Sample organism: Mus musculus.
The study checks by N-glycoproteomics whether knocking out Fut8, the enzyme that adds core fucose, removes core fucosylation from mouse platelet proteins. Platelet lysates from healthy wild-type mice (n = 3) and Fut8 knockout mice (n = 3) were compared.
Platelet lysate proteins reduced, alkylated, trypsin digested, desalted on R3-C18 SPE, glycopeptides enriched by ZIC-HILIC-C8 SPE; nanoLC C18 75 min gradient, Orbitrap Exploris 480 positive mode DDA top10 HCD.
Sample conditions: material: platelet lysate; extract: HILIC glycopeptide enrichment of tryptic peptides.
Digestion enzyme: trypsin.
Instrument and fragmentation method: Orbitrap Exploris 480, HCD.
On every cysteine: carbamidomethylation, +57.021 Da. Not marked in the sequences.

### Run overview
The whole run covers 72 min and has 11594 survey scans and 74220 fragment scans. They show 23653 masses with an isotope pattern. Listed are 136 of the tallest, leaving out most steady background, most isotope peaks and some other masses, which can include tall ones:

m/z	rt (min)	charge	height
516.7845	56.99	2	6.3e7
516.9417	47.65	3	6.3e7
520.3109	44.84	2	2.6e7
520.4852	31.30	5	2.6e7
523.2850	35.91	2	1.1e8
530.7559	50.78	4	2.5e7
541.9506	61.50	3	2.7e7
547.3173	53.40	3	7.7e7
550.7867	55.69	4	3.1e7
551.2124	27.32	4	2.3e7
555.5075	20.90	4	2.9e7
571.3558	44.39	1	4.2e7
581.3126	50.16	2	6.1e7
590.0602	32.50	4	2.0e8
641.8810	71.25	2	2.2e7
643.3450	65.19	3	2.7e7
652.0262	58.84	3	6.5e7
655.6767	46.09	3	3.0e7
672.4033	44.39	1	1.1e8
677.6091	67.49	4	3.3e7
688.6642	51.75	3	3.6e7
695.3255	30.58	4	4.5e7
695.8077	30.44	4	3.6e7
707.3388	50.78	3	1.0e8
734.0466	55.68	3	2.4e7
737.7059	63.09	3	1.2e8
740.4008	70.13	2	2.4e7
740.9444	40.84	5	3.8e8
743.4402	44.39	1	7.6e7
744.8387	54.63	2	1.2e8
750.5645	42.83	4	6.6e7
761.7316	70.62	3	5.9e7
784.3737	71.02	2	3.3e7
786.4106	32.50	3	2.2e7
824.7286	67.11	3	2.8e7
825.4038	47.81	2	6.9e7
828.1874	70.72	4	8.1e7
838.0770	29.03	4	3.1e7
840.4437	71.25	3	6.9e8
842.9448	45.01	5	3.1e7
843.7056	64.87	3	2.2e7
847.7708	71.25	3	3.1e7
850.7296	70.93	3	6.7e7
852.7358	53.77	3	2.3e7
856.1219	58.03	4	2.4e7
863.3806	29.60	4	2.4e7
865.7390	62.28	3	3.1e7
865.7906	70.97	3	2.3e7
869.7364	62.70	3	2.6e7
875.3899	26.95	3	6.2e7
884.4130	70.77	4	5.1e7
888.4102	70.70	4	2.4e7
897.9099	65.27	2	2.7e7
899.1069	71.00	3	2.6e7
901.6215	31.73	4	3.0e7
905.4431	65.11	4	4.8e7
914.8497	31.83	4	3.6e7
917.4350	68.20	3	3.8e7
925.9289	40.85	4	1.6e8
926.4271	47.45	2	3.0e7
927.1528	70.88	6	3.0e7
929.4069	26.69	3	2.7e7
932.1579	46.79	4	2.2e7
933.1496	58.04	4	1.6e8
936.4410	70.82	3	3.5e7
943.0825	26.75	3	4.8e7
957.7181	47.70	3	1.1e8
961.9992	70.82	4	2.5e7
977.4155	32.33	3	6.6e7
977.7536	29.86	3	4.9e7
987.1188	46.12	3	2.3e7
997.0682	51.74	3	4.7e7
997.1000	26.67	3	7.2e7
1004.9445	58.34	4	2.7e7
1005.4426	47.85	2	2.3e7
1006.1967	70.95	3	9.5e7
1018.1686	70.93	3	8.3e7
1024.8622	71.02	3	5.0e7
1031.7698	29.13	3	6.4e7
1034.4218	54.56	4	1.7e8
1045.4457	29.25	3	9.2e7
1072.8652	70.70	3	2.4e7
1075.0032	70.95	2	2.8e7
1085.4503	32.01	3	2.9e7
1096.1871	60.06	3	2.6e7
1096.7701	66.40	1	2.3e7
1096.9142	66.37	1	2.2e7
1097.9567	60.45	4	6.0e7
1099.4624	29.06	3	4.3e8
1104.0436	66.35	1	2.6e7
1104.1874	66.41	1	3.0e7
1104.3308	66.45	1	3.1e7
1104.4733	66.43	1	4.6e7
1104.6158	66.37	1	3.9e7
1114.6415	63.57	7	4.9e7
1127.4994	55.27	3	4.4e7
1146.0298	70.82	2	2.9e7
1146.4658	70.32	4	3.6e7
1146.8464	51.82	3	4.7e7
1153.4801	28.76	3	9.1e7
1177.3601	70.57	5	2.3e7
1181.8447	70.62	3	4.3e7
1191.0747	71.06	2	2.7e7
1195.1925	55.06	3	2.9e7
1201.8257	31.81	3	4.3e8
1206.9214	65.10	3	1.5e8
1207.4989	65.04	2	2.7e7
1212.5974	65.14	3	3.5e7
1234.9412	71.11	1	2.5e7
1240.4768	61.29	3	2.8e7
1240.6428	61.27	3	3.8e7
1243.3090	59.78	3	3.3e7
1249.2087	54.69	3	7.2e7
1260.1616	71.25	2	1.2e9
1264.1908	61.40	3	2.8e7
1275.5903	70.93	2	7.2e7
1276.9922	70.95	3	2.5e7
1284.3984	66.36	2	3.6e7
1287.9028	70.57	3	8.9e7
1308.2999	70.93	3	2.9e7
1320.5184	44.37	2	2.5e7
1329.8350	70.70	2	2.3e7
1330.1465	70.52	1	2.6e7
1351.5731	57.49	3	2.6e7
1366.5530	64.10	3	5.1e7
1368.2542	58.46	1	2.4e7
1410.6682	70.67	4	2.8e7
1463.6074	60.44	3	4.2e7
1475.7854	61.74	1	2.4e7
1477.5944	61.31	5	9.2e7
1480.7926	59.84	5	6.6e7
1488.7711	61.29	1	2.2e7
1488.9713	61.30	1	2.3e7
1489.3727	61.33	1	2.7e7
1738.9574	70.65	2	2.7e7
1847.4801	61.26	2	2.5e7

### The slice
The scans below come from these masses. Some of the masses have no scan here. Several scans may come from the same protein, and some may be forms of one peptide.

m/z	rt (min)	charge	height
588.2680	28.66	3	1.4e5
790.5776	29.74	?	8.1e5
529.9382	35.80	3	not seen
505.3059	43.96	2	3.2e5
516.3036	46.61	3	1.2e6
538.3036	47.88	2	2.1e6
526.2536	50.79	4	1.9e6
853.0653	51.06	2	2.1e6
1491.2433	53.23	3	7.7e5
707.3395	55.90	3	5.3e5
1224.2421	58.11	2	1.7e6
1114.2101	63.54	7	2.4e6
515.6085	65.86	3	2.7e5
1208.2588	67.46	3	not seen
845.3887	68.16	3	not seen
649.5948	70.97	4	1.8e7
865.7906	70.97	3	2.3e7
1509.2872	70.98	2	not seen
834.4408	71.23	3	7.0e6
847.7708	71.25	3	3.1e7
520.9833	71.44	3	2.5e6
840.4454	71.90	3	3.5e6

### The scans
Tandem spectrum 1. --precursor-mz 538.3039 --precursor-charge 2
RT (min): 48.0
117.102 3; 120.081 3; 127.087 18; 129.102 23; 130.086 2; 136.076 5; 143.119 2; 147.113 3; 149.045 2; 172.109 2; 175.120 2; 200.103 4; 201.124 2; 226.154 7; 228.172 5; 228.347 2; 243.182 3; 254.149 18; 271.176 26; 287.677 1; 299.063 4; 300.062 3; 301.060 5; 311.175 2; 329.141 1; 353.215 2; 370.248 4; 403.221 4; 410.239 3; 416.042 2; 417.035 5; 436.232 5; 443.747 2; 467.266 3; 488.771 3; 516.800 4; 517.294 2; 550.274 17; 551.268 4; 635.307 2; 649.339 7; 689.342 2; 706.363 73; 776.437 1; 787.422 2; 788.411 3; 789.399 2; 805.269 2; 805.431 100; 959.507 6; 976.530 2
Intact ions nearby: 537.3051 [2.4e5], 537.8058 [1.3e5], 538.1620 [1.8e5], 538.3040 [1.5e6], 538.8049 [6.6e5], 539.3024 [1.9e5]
Best hit: VK(+43.01)VGVNGFGR (90%)
Assigned peaks: 175.120 (y1), 436.232 (y4), 550.274 (y5), 649.339 (y6), 706.363 (y7), 805.431 (y8), 403.221 (y8++), 976.530 (y9), 488.771 (y9++), 271.176 (b2), 370.248 (b3), 689.342 (y7-NH3), 788.411 (y8-NH3), 959.507 (y9-NH3), 254.149 (b2-NH3), 353.215 (b3-NH3), 410.239 (b4-NH3), 243.182 (a2), 120.081 (imm F)

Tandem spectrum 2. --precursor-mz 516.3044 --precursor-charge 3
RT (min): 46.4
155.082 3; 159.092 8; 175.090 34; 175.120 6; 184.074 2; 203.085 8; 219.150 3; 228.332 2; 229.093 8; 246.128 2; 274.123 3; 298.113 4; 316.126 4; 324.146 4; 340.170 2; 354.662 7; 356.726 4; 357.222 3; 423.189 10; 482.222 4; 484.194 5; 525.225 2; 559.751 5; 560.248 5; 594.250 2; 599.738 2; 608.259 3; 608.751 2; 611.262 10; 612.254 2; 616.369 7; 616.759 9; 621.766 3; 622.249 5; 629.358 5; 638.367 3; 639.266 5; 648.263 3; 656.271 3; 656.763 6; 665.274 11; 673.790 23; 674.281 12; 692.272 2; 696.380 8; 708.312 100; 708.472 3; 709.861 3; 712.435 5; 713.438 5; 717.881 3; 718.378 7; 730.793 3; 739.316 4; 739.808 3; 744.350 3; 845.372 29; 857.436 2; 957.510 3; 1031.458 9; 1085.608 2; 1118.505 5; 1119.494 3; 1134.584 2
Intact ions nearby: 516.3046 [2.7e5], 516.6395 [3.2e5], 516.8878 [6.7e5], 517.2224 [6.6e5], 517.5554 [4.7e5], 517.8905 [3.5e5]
Best hit: unidentified

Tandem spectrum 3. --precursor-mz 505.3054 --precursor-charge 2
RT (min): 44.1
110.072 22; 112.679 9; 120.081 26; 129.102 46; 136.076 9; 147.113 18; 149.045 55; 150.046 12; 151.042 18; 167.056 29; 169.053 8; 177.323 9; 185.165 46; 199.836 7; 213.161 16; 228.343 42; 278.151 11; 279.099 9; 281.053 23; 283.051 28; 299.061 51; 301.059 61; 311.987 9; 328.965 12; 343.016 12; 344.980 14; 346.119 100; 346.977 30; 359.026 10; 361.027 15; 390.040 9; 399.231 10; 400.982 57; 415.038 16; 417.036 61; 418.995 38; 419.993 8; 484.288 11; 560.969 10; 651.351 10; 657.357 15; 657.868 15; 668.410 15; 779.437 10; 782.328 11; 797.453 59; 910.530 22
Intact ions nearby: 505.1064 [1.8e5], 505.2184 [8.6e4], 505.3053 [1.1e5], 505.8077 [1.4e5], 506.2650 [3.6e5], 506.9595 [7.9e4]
Best hit: VLEALHSIK (85%); another sequence or form (15%)
Assigned peaks: 147.113 (y1), 484.288 (y4), 668.410 (y6), 797.453 (y7), 399.231 (y7++), 910.530 (y8), 213.161 (b2), 129.102 (y1-H2O), 779.437 (y7-H2O), 185.165 (a2), 110.072 (imm H)

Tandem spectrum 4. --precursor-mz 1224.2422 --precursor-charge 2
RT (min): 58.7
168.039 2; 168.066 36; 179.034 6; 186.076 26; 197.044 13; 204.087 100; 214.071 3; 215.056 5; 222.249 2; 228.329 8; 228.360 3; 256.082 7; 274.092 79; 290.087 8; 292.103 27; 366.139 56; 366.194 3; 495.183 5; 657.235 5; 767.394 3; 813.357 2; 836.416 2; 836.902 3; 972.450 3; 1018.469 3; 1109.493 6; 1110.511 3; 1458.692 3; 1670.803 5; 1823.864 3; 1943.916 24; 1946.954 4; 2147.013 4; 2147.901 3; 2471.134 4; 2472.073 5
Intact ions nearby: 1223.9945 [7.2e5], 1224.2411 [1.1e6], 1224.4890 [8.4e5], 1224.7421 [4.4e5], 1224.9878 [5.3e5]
Best hit: no reliable match

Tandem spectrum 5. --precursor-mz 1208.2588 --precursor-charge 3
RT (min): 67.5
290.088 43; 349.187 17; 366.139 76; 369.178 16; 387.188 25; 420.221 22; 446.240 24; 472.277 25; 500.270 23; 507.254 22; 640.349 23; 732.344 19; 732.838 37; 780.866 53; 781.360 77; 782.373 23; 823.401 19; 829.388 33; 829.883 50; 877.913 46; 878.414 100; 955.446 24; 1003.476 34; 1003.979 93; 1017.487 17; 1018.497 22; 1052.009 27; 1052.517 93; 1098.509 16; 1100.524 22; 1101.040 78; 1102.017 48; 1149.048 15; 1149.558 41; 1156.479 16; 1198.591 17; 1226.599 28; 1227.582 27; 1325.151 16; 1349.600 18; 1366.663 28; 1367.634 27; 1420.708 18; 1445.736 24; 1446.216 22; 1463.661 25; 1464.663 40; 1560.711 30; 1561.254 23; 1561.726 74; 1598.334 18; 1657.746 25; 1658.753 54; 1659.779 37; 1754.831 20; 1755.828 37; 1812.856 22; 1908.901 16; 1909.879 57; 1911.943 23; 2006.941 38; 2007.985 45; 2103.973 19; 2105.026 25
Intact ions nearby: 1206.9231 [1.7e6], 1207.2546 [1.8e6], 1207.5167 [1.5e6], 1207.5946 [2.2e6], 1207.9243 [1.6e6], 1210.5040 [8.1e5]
Best hit: ITTSQTTDERGPPGEQGPPGPPGPPGVPGIDGIDGDR at M+1 (30%); another sequence or form (70%)
Assigned peaks: 1754.831 (y36++), 1755.828 (b17), 878.414 (b17++), 2006.941 (b20), 1003.979 (b20++), 2103.973 (b21), 1052.517 (b21++), 1101.040 (b22++), 1226.599 (b25++), 1017.487 (y22-H2O++), 1366.663 (b13-H2O), 1367.634 (b13-NH3), 349.187 (int(PPGP)), 446.240 (int(PPGPP))

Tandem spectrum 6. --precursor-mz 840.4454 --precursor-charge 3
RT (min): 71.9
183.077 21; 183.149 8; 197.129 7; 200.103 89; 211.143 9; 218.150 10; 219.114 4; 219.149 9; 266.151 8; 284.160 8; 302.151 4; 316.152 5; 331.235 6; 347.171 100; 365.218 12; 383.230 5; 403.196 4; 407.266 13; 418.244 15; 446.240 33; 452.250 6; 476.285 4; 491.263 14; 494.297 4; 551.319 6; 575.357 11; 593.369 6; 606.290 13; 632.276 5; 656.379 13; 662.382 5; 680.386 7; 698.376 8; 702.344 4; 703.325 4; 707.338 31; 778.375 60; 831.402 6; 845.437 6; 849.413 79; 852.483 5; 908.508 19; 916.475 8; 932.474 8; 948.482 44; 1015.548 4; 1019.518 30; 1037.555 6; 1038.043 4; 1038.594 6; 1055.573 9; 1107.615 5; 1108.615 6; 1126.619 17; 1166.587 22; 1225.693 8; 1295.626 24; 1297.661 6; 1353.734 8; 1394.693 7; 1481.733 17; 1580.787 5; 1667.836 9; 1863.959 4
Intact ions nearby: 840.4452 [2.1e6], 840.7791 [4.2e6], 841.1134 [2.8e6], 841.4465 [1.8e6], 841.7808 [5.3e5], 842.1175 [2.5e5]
Best hit: AQFVPLPVSVSVEFAVAATDCIAK (99%)
Assigned peaks: 218.150 (y2), 331.235 (y3), 491.263 (y4), 606.290 (y5), 707.338 (y6), 778.375 (y7), 849.413 (y8), 948.482 (y9), 1019.518 (y10), 1166.587 (y11), 1295.626 (y12), 1394.693 (y13), 1481.733 (y14), 1580.787 (y15), 1667.836 (y16), 1863.959 (y18), 932.474 (y18++), 1037.555 (y20++), 200.103 (b2), 347.171 (b3), 446.240 (b4), 656.379 (b6), 1038.594 (b10), 1353.734 (b13), 831.402 (y8-H2O), 183.077 (b2-NH3), 1107.615 (b11-H2O), 1108.615 (b11-NH3), 418.244 (a4), 183.149 (int(PL-CO)), 197.129 (int(VP)), 211.143 (int(PL)), 219.114 (int(FA)), 266.151 (int(PVS-H2O)), 284.160 (int(PVS)), 316.152 (int(SVE)), 383.230 (int(PVSV)), 407.266 (int(VPLP)), 494.297 (int(PLPVS)), 593.369 (int(PLPVSV))

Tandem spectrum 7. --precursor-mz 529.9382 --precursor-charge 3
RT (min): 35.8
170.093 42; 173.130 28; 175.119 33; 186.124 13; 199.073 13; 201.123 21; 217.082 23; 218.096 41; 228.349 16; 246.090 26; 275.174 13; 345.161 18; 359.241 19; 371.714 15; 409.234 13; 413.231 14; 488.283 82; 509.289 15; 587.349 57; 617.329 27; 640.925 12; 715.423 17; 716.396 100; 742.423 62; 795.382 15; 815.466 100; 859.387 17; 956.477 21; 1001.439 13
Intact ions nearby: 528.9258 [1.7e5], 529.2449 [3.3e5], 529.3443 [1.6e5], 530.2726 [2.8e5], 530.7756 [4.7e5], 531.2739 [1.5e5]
Best hit: GKSEVEENGAVEIAR (90%)
Assigned peaks: 175.119 (y1), 359.241 (y3), 488.283 (y4), 587.349 (y5), 186.124 (b2)

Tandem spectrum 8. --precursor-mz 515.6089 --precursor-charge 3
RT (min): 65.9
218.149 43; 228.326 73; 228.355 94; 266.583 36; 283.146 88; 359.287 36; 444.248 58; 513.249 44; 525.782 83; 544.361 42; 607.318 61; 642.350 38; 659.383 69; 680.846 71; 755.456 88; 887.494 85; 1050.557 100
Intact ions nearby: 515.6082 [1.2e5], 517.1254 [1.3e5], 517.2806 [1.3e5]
Best hit: LAFYYDLDKQLR (99%)
Assigned peaks: 544.361 (y4), 659.383 (y5), 887.494 (y7), 444.248 (y7++), 1050.557 (y8), 525.782 (y8++), 607.318 (y9++), 680.846 (y10++), 642.350 (y5-NH3)

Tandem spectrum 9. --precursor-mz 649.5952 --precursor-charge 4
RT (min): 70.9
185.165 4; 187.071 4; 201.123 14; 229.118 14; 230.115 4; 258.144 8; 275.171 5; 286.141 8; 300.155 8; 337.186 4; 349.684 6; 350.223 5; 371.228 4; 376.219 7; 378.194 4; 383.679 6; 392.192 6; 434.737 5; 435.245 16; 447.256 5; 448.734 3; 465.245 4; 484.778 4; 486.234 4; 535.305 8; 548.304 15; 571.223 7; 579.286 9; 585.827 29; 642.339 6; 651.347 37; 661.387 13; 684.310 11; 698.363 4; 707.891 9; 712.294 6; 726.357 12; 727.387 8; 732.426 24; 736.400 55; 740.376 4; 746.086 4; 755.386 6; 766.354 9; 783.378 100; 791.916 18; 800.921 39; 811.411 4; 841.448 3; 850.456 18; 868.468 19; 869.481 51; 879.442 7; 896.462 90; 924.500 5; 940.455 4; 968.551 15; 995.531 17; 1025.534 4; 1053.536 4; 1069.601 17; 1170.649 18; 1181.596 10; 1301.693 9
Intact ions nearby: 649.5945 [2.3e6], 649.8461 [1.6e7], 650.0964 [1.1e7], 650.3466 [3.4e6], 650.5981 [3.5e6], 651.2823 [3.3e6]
Best hit: VIHDNFGIVEGLMTTVHAITATQK (99%)
Assigned peaks: 275.171 (y2), 376.219 (y3), 447.256 (y4), 548.304 (y5), 661.387 (y6), 732.426 (y7), 869.481 (y8), 435.245 (y8++), 968.551 (y9), 484.778 (y9++), 1069.601 (y10), 535.305 (y10++), 1170.649 (y11), 585.827 (y11++), 1301.693 (y12), 651.347 (y12++), 707.891 (y13++), 736.400 (y14++), 800.921 (y15++), 850.456 (y16++), 350.223 (b3), 465.245 (b4), 579.286 (b5), 726.357 (b6), 783.378 (b7), 392.192 (b7++), 896.462 (b8), 448.734 (b8++), 995.531 (b9), 1181.596 (b11), 258.144 (y2-NH3), 642.339 (y12-H2O++), 791.916 (y15-H2O++), 841.448 (y16-H2O++), 766.354 (b7-NH3), 383.679 (b7-NH3++), 879.442 (b8-NH3), 185.165 (a2), 698.363 (a6), 755.386 (a7), 868.468 (a8), 187.071 (int(EG)), 201.123 (int(TV)), 229.118 (int(VE)), 230.115 (int(TQ)), 286.141 (int(VEG)), 300.155 (int(EGL))

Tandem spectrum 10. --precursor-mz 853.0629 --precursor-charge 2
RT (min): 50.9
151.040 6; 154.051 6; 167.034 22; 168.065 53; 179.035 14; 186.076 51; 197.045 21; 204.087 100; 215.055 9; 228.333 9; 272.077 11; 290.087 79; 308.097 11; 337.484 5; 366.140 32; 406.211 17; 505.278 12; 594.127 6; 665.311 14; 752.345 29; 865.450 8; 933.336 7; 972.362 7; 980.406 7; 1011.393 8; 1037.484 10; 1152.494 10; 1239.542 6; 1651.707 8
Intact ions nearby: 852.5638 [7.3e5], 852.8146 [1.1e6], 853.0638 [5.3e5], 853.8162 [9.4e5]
Best hit: none found

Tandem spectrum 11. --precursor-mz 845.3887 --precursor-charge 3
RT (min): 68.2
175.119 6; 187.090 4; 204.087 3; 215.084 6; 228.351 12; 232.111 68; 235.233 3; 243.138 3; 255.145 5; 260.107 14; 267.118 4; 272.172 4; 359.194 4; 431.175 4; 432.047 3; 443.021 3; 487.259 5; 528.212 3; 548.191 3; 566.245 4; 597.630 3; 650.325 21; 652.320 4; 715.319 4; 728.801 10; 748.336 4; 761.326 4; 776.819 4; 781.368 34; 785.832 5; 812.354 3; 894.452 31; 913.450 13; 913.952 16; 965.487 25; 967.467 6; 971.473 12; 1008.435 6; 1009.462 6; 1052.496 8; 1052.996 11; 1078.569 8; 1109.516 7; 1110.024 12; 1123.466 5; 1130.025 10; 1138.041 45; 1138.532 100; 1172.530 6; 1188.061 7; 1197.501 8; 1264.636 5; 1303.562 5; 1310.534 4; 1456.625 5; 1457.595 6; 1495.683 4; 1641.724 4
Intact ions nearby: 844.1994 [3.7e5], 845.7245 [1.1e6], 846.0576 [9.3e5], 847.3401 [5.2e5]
Best hit: CVGNYDNRGSFGELALMYNTPR (99%)
Assigned peaks: 175.119 (y1), 272.172 (y2), 487.259 (y4), 650.325 (y5), 781.368 (y6), 894.452 (y7), 965.487 (y8), 1078.569 (y9), 1264.636 (y11), 913.450 (y16++), 1052.496 (y18++), 1109.516 (y19++), 1138.041 (y20++), 260.107 (b2), 431.175 (b4), 1123.466 (b10), 728.801 (b13++), 255.145 (y2-NH3), 1310.534 (b12-NH3), 776.819 (b14-NH3++), 812.354 (b15-NH3++), 232.111 (a2), 913.952 (y16++ iso1), 1052.996 (y18++ iso1), 1110.024 (y19++ iso1)

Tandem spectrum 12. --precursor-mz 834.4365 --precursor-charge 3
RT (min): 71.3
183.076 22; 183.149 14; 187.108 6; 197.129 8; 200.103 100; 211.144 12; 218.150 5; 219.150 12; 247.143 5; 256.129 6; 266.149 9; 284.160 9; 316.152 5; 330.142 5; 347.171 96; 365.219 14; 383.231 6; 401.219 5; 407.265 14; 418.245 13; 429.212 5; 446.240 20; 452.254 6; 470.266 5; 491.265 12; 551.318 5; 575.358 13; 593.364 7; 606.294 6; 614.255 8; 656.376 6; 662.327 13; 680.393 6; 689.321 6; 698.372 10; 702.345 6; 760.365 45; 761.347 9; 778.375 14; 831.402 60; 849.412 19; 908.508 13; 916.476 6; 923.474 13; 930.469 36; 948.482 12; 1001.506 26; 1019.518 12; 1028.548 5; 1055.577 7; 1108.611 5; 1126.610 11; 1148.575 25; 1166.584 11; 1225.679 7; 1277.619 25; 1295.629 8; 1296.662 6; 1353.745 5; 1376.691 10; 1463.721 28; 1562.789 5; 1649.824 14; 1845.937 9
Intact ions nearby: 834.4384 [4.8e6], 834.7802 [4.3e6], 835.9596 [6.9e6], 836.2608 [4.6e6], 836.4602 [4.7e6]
Best hit: not identified

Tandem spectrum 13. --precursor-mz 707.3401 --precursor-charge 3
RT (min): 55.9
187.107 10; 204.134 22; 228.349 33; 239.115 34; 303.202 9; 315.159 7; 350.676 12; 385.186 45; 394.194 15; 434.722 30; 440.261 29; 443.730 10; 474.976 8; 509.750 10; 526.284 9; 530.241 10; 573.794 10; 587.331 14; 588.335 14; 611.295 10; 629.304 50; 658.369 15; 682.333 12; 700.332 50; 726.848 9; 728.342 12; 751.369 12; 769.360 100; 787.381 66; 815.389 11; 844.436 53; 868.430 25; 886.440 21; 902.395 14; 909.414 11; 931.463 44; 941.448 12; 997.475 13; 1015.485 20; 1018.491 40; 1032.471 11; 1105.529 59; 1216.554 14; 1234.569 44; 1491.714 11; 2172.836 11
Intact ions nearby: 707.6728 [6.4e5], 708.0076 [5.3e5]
Best hit: HTFSGVASVESSSGEAFHVGK (99%)
Assigned peaks: 204.134 (y2), 303.202 (y3), 440.261 (y4), 587.331 (y5), 658.369 (y6), 844.436 (y8), 931.463 (y9), 1018.491 (y10), 509.750 (y10++), 1105.529 (y11), 1234.569 (y12), 1491.714 (y15), 941.448 (y19++), 239.115 (b2), 530.241 (b5), 629.304 (b6), 315.159 (b6++), 700.332 (b7), 350.676 (b7++), 787.381 (b8), 394.194 (b8++), 886.440 (b9), 443.730 (b9++), 1015.485 (b10), 909.414 (b18++), 187.107 (y2-NH3), 1216.554 (y12-H2O), 815.389 (y17-H2O++), 611.295 (b6-H2O), 682.333 (b7-H2O), 769.360 (b8-H2O), 385.186 (b8-H2O++), 868.430 (b9-H2O), 434.722 (b9-H2O++), 997.475 (b10-H2O)

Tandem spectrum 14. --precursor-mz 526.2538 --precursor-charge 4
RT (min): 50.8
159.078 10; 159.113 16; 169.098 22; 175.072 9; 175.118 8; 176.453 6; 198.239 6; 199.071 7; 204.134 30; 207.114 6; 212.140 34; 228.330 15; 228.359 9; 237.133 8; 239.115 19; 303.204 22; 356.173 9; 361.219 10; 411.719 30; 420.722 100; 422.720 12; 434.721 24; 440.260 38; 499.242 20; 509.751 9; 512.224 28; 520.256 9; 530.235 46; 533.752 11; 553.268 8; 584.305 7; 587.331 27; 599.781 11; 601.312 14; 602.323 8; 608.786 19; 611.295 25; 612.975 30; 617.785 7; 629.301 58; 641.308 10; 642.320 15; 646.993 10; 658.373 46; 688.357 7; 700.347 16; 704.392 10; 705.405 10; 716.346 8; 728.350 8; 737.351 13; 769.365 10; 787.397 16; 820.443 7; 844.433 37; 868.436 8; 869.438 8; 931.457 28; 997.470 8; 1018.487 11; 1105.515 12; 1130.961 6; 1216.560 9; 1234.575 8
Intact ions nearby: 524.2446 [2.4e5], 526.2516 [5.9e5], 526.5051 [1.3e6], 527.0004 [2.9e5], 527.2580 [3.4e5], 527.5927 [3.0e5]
Compared with scan 13, the neutral mass is about 18.01 Da lighter. The peaks in common include scan 13's y5, y6, y8, y9, y10, y10++, y11 and y12. Shifted by that mass, divided by the ion's charge: that scan's b8 to 769.365, b9 to 868.436, b9++ to 434.721, b10 to 997.470.
Best hit: HTFSGVAS(-18.01)VESSSGEAFHVGK (85%); another sequence or form (15%)
Assigned peaks: 204.134 (y2), 303.204 (y3), 440.260 (y4), 587.331 (y5), 658.373 (y6), 787.397 (y7), 844.433 (y8), 422.720 (y8++), 931.457 (y9), 1018.487 (y10), 509.751 (y10++), 1105.515 (y11), 553.268 (y11++), 1234.575 (y12), 617.785 (y12++), 737.351 (y15++), 239.115 (b2), 530.235 (b5), 629.301 (b6), 700.347 (b7), 769.365 (b8), 868.436 (b9), 434.721 (b9++), 997.470 (b10), 499.242 (b10++), 1216.560 (y12-H2O), 608.786 (y12-H2O++), 728.350 (y15-H2O++), 512.224 (b5-H2O), 611.295 (b6-H2O), 533.752 (b11-H2O++), 601.312 (a6), 169.098 (int(S(-18.01)V)), 175.072 (int(SS)), 237.133 (int(HV)), 356.173 (int(AFH)), 869.438 (b9 iso1)

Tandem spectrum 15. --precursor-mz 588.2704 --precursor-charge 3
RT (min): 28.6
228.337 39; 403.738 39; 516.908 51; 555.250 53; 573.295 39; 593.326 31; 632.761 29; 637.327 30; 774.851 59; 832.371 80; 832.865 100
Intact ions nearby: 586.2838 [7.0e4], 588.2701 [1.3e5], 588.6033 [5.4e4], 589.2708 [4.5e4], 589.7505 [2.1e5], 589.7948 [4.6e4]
Best hit: VDCDQHSDIAQRYR (90%)
Assigned peaks: 403.738 (y6++), 573.295 (y9++), 637.327 (y10++), 774.851 (y12++), 516.908 (y12+++), 832.371 (y13++), 555.250 (y13+++)

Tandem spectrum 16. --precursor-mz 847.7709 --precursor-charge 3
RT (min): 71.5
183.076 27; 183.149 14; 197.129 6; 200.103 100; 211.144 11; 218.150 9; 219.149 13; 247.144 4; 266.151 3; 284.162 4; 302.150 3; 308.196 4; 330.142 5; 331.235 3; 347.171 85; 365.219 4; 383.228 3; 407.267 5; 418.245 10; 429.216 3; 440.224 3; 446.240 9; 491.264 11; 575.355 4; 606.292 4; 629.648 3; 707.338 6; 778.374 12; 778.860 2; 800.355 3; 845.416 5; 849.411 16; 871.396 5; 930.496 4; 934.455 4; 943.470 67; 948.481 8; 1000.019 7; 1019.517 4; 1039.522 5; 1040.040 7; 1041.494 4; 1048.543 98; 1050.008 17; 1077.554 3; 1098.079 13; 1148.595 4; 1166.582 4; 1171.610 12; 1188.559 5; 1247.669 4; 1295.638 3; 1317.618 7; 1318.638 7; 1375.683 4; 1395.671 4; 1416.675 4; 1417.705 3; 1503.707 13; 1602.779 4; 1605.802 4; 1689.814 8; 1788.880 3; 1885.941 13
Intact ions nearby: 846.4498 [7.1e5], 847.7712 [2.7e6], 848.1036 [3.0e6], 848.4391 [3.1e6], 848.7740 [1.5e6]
Compared with scan 6, the neutral mass is about 21.98 Da heavier. Shared peaks include that scan's y4, y5, y6, y7, y8, y9, y10 and y11. Shifted by that mass: that scan's y12 to 1317.618, y13 to 1416.675, y14 to 1503.707, y15 to 1602.779, y16 to 1689.814.
Best hit: AQFVPLPVSVSVEFAVAATDCIAK with a sodium ion in place of a proton (+21.982 Da); the site is not settled (90%)
Assigned peaks: 218.150 (y2), 331.235 (y3), 491.264 (y4), 606.292 (y5), 707.338 (y6), 778.374 (y7), 849.411 (y8), 948.481 (y9), 1019.517 (y10), 1166.582 (y11), 1317.618 (y12), 1416.675 (y13), 1503.707 (y14), 1602.779 (y15), 1689.814 (y16), 845.416 (y16++), 1788.880 (y17), 1885.941 (y18), 943.470 (y18++), 1000.019 (y19++), 1048.543 (y20++), 1098.079 (y21++), 1171.610 (y22++), 200.103 (b2), 347.171 (b3), 446.240 (b4), 934.455 (y18-H2O++), 1039.522 (y20-H2O++), 183.076 (b2-NH3), 330.142 (b3-NH3), 429.216 (b4-NH3), 418.245 (a4), 183.149 (int(PL-CO)), 197.129 (int(VP)), 211.144 (int(PL)), 219.149 (int(FV-CO)), 247.144 (int(FV)), 266.151 (int(PVS-H2O)), 284.162 (int(PVS)), 308.196 (int(PLP)), 383.228 (int(PVSV)), 407.267 (int(VPLP))

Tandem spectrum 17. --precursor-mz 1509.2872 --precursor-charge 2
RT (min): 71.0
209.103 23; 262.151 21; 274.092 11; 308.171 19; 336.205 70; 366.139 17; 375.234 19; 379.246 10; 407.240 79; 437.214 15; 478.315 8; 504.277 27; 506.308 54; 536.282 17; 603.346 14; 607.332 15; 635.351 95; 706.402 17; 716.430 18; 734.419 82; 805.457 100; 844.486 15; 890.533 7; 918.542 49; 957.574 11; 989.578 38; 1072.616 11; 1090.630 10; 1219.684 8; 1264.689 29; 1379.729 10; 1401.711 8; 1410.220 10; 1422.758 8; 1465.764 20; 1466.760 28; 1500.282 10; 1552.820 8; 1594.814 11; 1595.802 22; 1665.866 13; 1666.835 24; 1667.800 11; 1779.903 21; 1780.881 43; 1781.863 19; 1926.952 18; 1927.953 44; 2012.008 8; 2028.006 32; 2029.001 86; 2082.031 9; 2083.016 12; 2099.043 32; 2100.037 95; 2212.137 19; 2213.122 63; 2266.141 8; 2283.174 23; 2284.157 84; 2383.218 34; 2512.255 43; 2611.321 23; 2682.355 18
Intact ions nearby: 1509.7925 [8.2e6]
Best hit: VVHAVEVALATFNAESN(+0.98)GSYLQLVEISR (85%); another sequence or form (15%)
Assigned peaks: 262.151 (y2), 375.234 (y3), 504.277 (y4), 603.346 (y5), 716.430 (y6), 844.486 (y7), 957.574 (y8), 1264.689 (y11), 1379.729 (y12), 1466.760 (y13), 1595.802 (y14), 1666.835 (y15), 1780.881 (y16), 1927.953 (y17), 2029.001 (y18), 2100.037 (y19), 2213.122 (y20), 2284.157 (y21), 2383.218 (y22), 2512.255 (y23), 2611.321 (y24), 2682.355 (y25), 1410.220 (y26++), 336.205 (b3), 407.240 (b4), 506.308 (b5), 635.351 (b6), 734.419 (b7), 805.457 (b8), 918.542 (b9), 989.578 (b10), 1090.630 (b11), 1422.758 (b14), 2082.031 (y19-H2O), 2083.016 (y19-NH3), 2266.141 (y21-H2O), 1401.711 (y26-NH3++), 1072.616 (b11-H2O), 1219.684 (b12-H2O), 379.246 (a4), 478.315 (a5), 1500.282 (parent-H2O++), 209.103 (int(HA)), 308.171 (int(VHA)), 437.214 (int(HAVE))

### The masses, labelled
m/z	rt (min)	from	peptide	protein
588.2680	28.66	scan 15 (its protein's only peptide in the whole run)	VDCDQHSDIAQRYR	Erp44 (rests on one peptide)
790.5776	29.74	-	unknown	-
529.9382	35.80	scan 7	GKSEVEENGAVEIAR	Prkar2b
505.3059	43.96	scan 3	VLEALHSIK	Ca2
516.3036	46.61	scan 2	unknown	-
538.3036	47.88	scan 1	VK(+43.01)VGVNGFGR	Gapdh
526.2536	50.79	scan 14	HTFSGVAS(-18.01)VESSSGEAFHVGK	AHSG of Bos taurus, a contaminant
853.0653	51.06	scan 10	unknown	-
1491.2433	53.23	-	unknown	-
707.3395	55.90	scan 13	HTFSGVASVESSSGEAFHVGK	AHSG of Bos taurus, a contaminant
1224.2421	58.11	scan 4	unknown	-
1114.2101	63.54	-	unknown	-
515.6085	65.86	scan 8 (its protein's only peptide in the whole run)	LAFYYDLDKQLR	Ripor3 (rests on one peptide)
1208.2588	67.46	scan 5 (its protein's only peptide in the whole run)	ITTSQTTDERGPPGEQGPPGPPGPPGVPGIDGIDGDR at M+1 (only a guess)	Col9a1, if the peptide is right (rests on one peptide)
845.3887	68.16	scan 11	CVGNYDNRGSFGELALMYNTPR	Prkar2b
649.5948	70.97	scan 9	VIHDNFGIVEGLMTTVHAITATQK	Gapdh
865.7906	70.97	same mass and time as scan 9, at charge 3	VIHDNFGIVEGLMTTVHAITATQK	Gapdh
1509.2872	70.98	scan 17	VVHAVEVALATFNAESN(+0.98)GSYLQLVEISR	AHSG of Bos taurus, a contaminant
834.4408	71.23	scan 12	unknown	-
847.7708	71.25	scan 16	AQFVPLPVSVSVEFAVAATDCIAK and a sodium ion in place of a proton (+21.982 Da), position not fixed by the fragments	AHSG of Bos taurus, a contaminant
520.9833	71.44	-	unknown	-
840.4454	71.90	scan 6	AQFVPLPVSVSVEFAVAATDCIAK	AHSG of Bos taurus, a contaminant

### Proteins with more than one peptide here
- Scans 1 and 9: 2 peptides of Glyceraldehyde-3-phosphate dehydrogenase (Gapdh, P16858). These scans cover residues 2-11 and 161-184 of its 333 residues.
- Scans 6, 13, 14, 16 and 17: 3 peptides of Alpha-2-HS-glycoprotein (AHSG, P12763, Bos taurus), a common contaminant. These scans cover residues 160-211 and 313-333 of its 359 residues.
- Scans 7 and 11: 2 peptides of cAMP-dependent protein kinase type II-beta regulatory subunit (Prkar2b, P31324). These scans cover residues 209-230 and 327-341 of its 416 residues.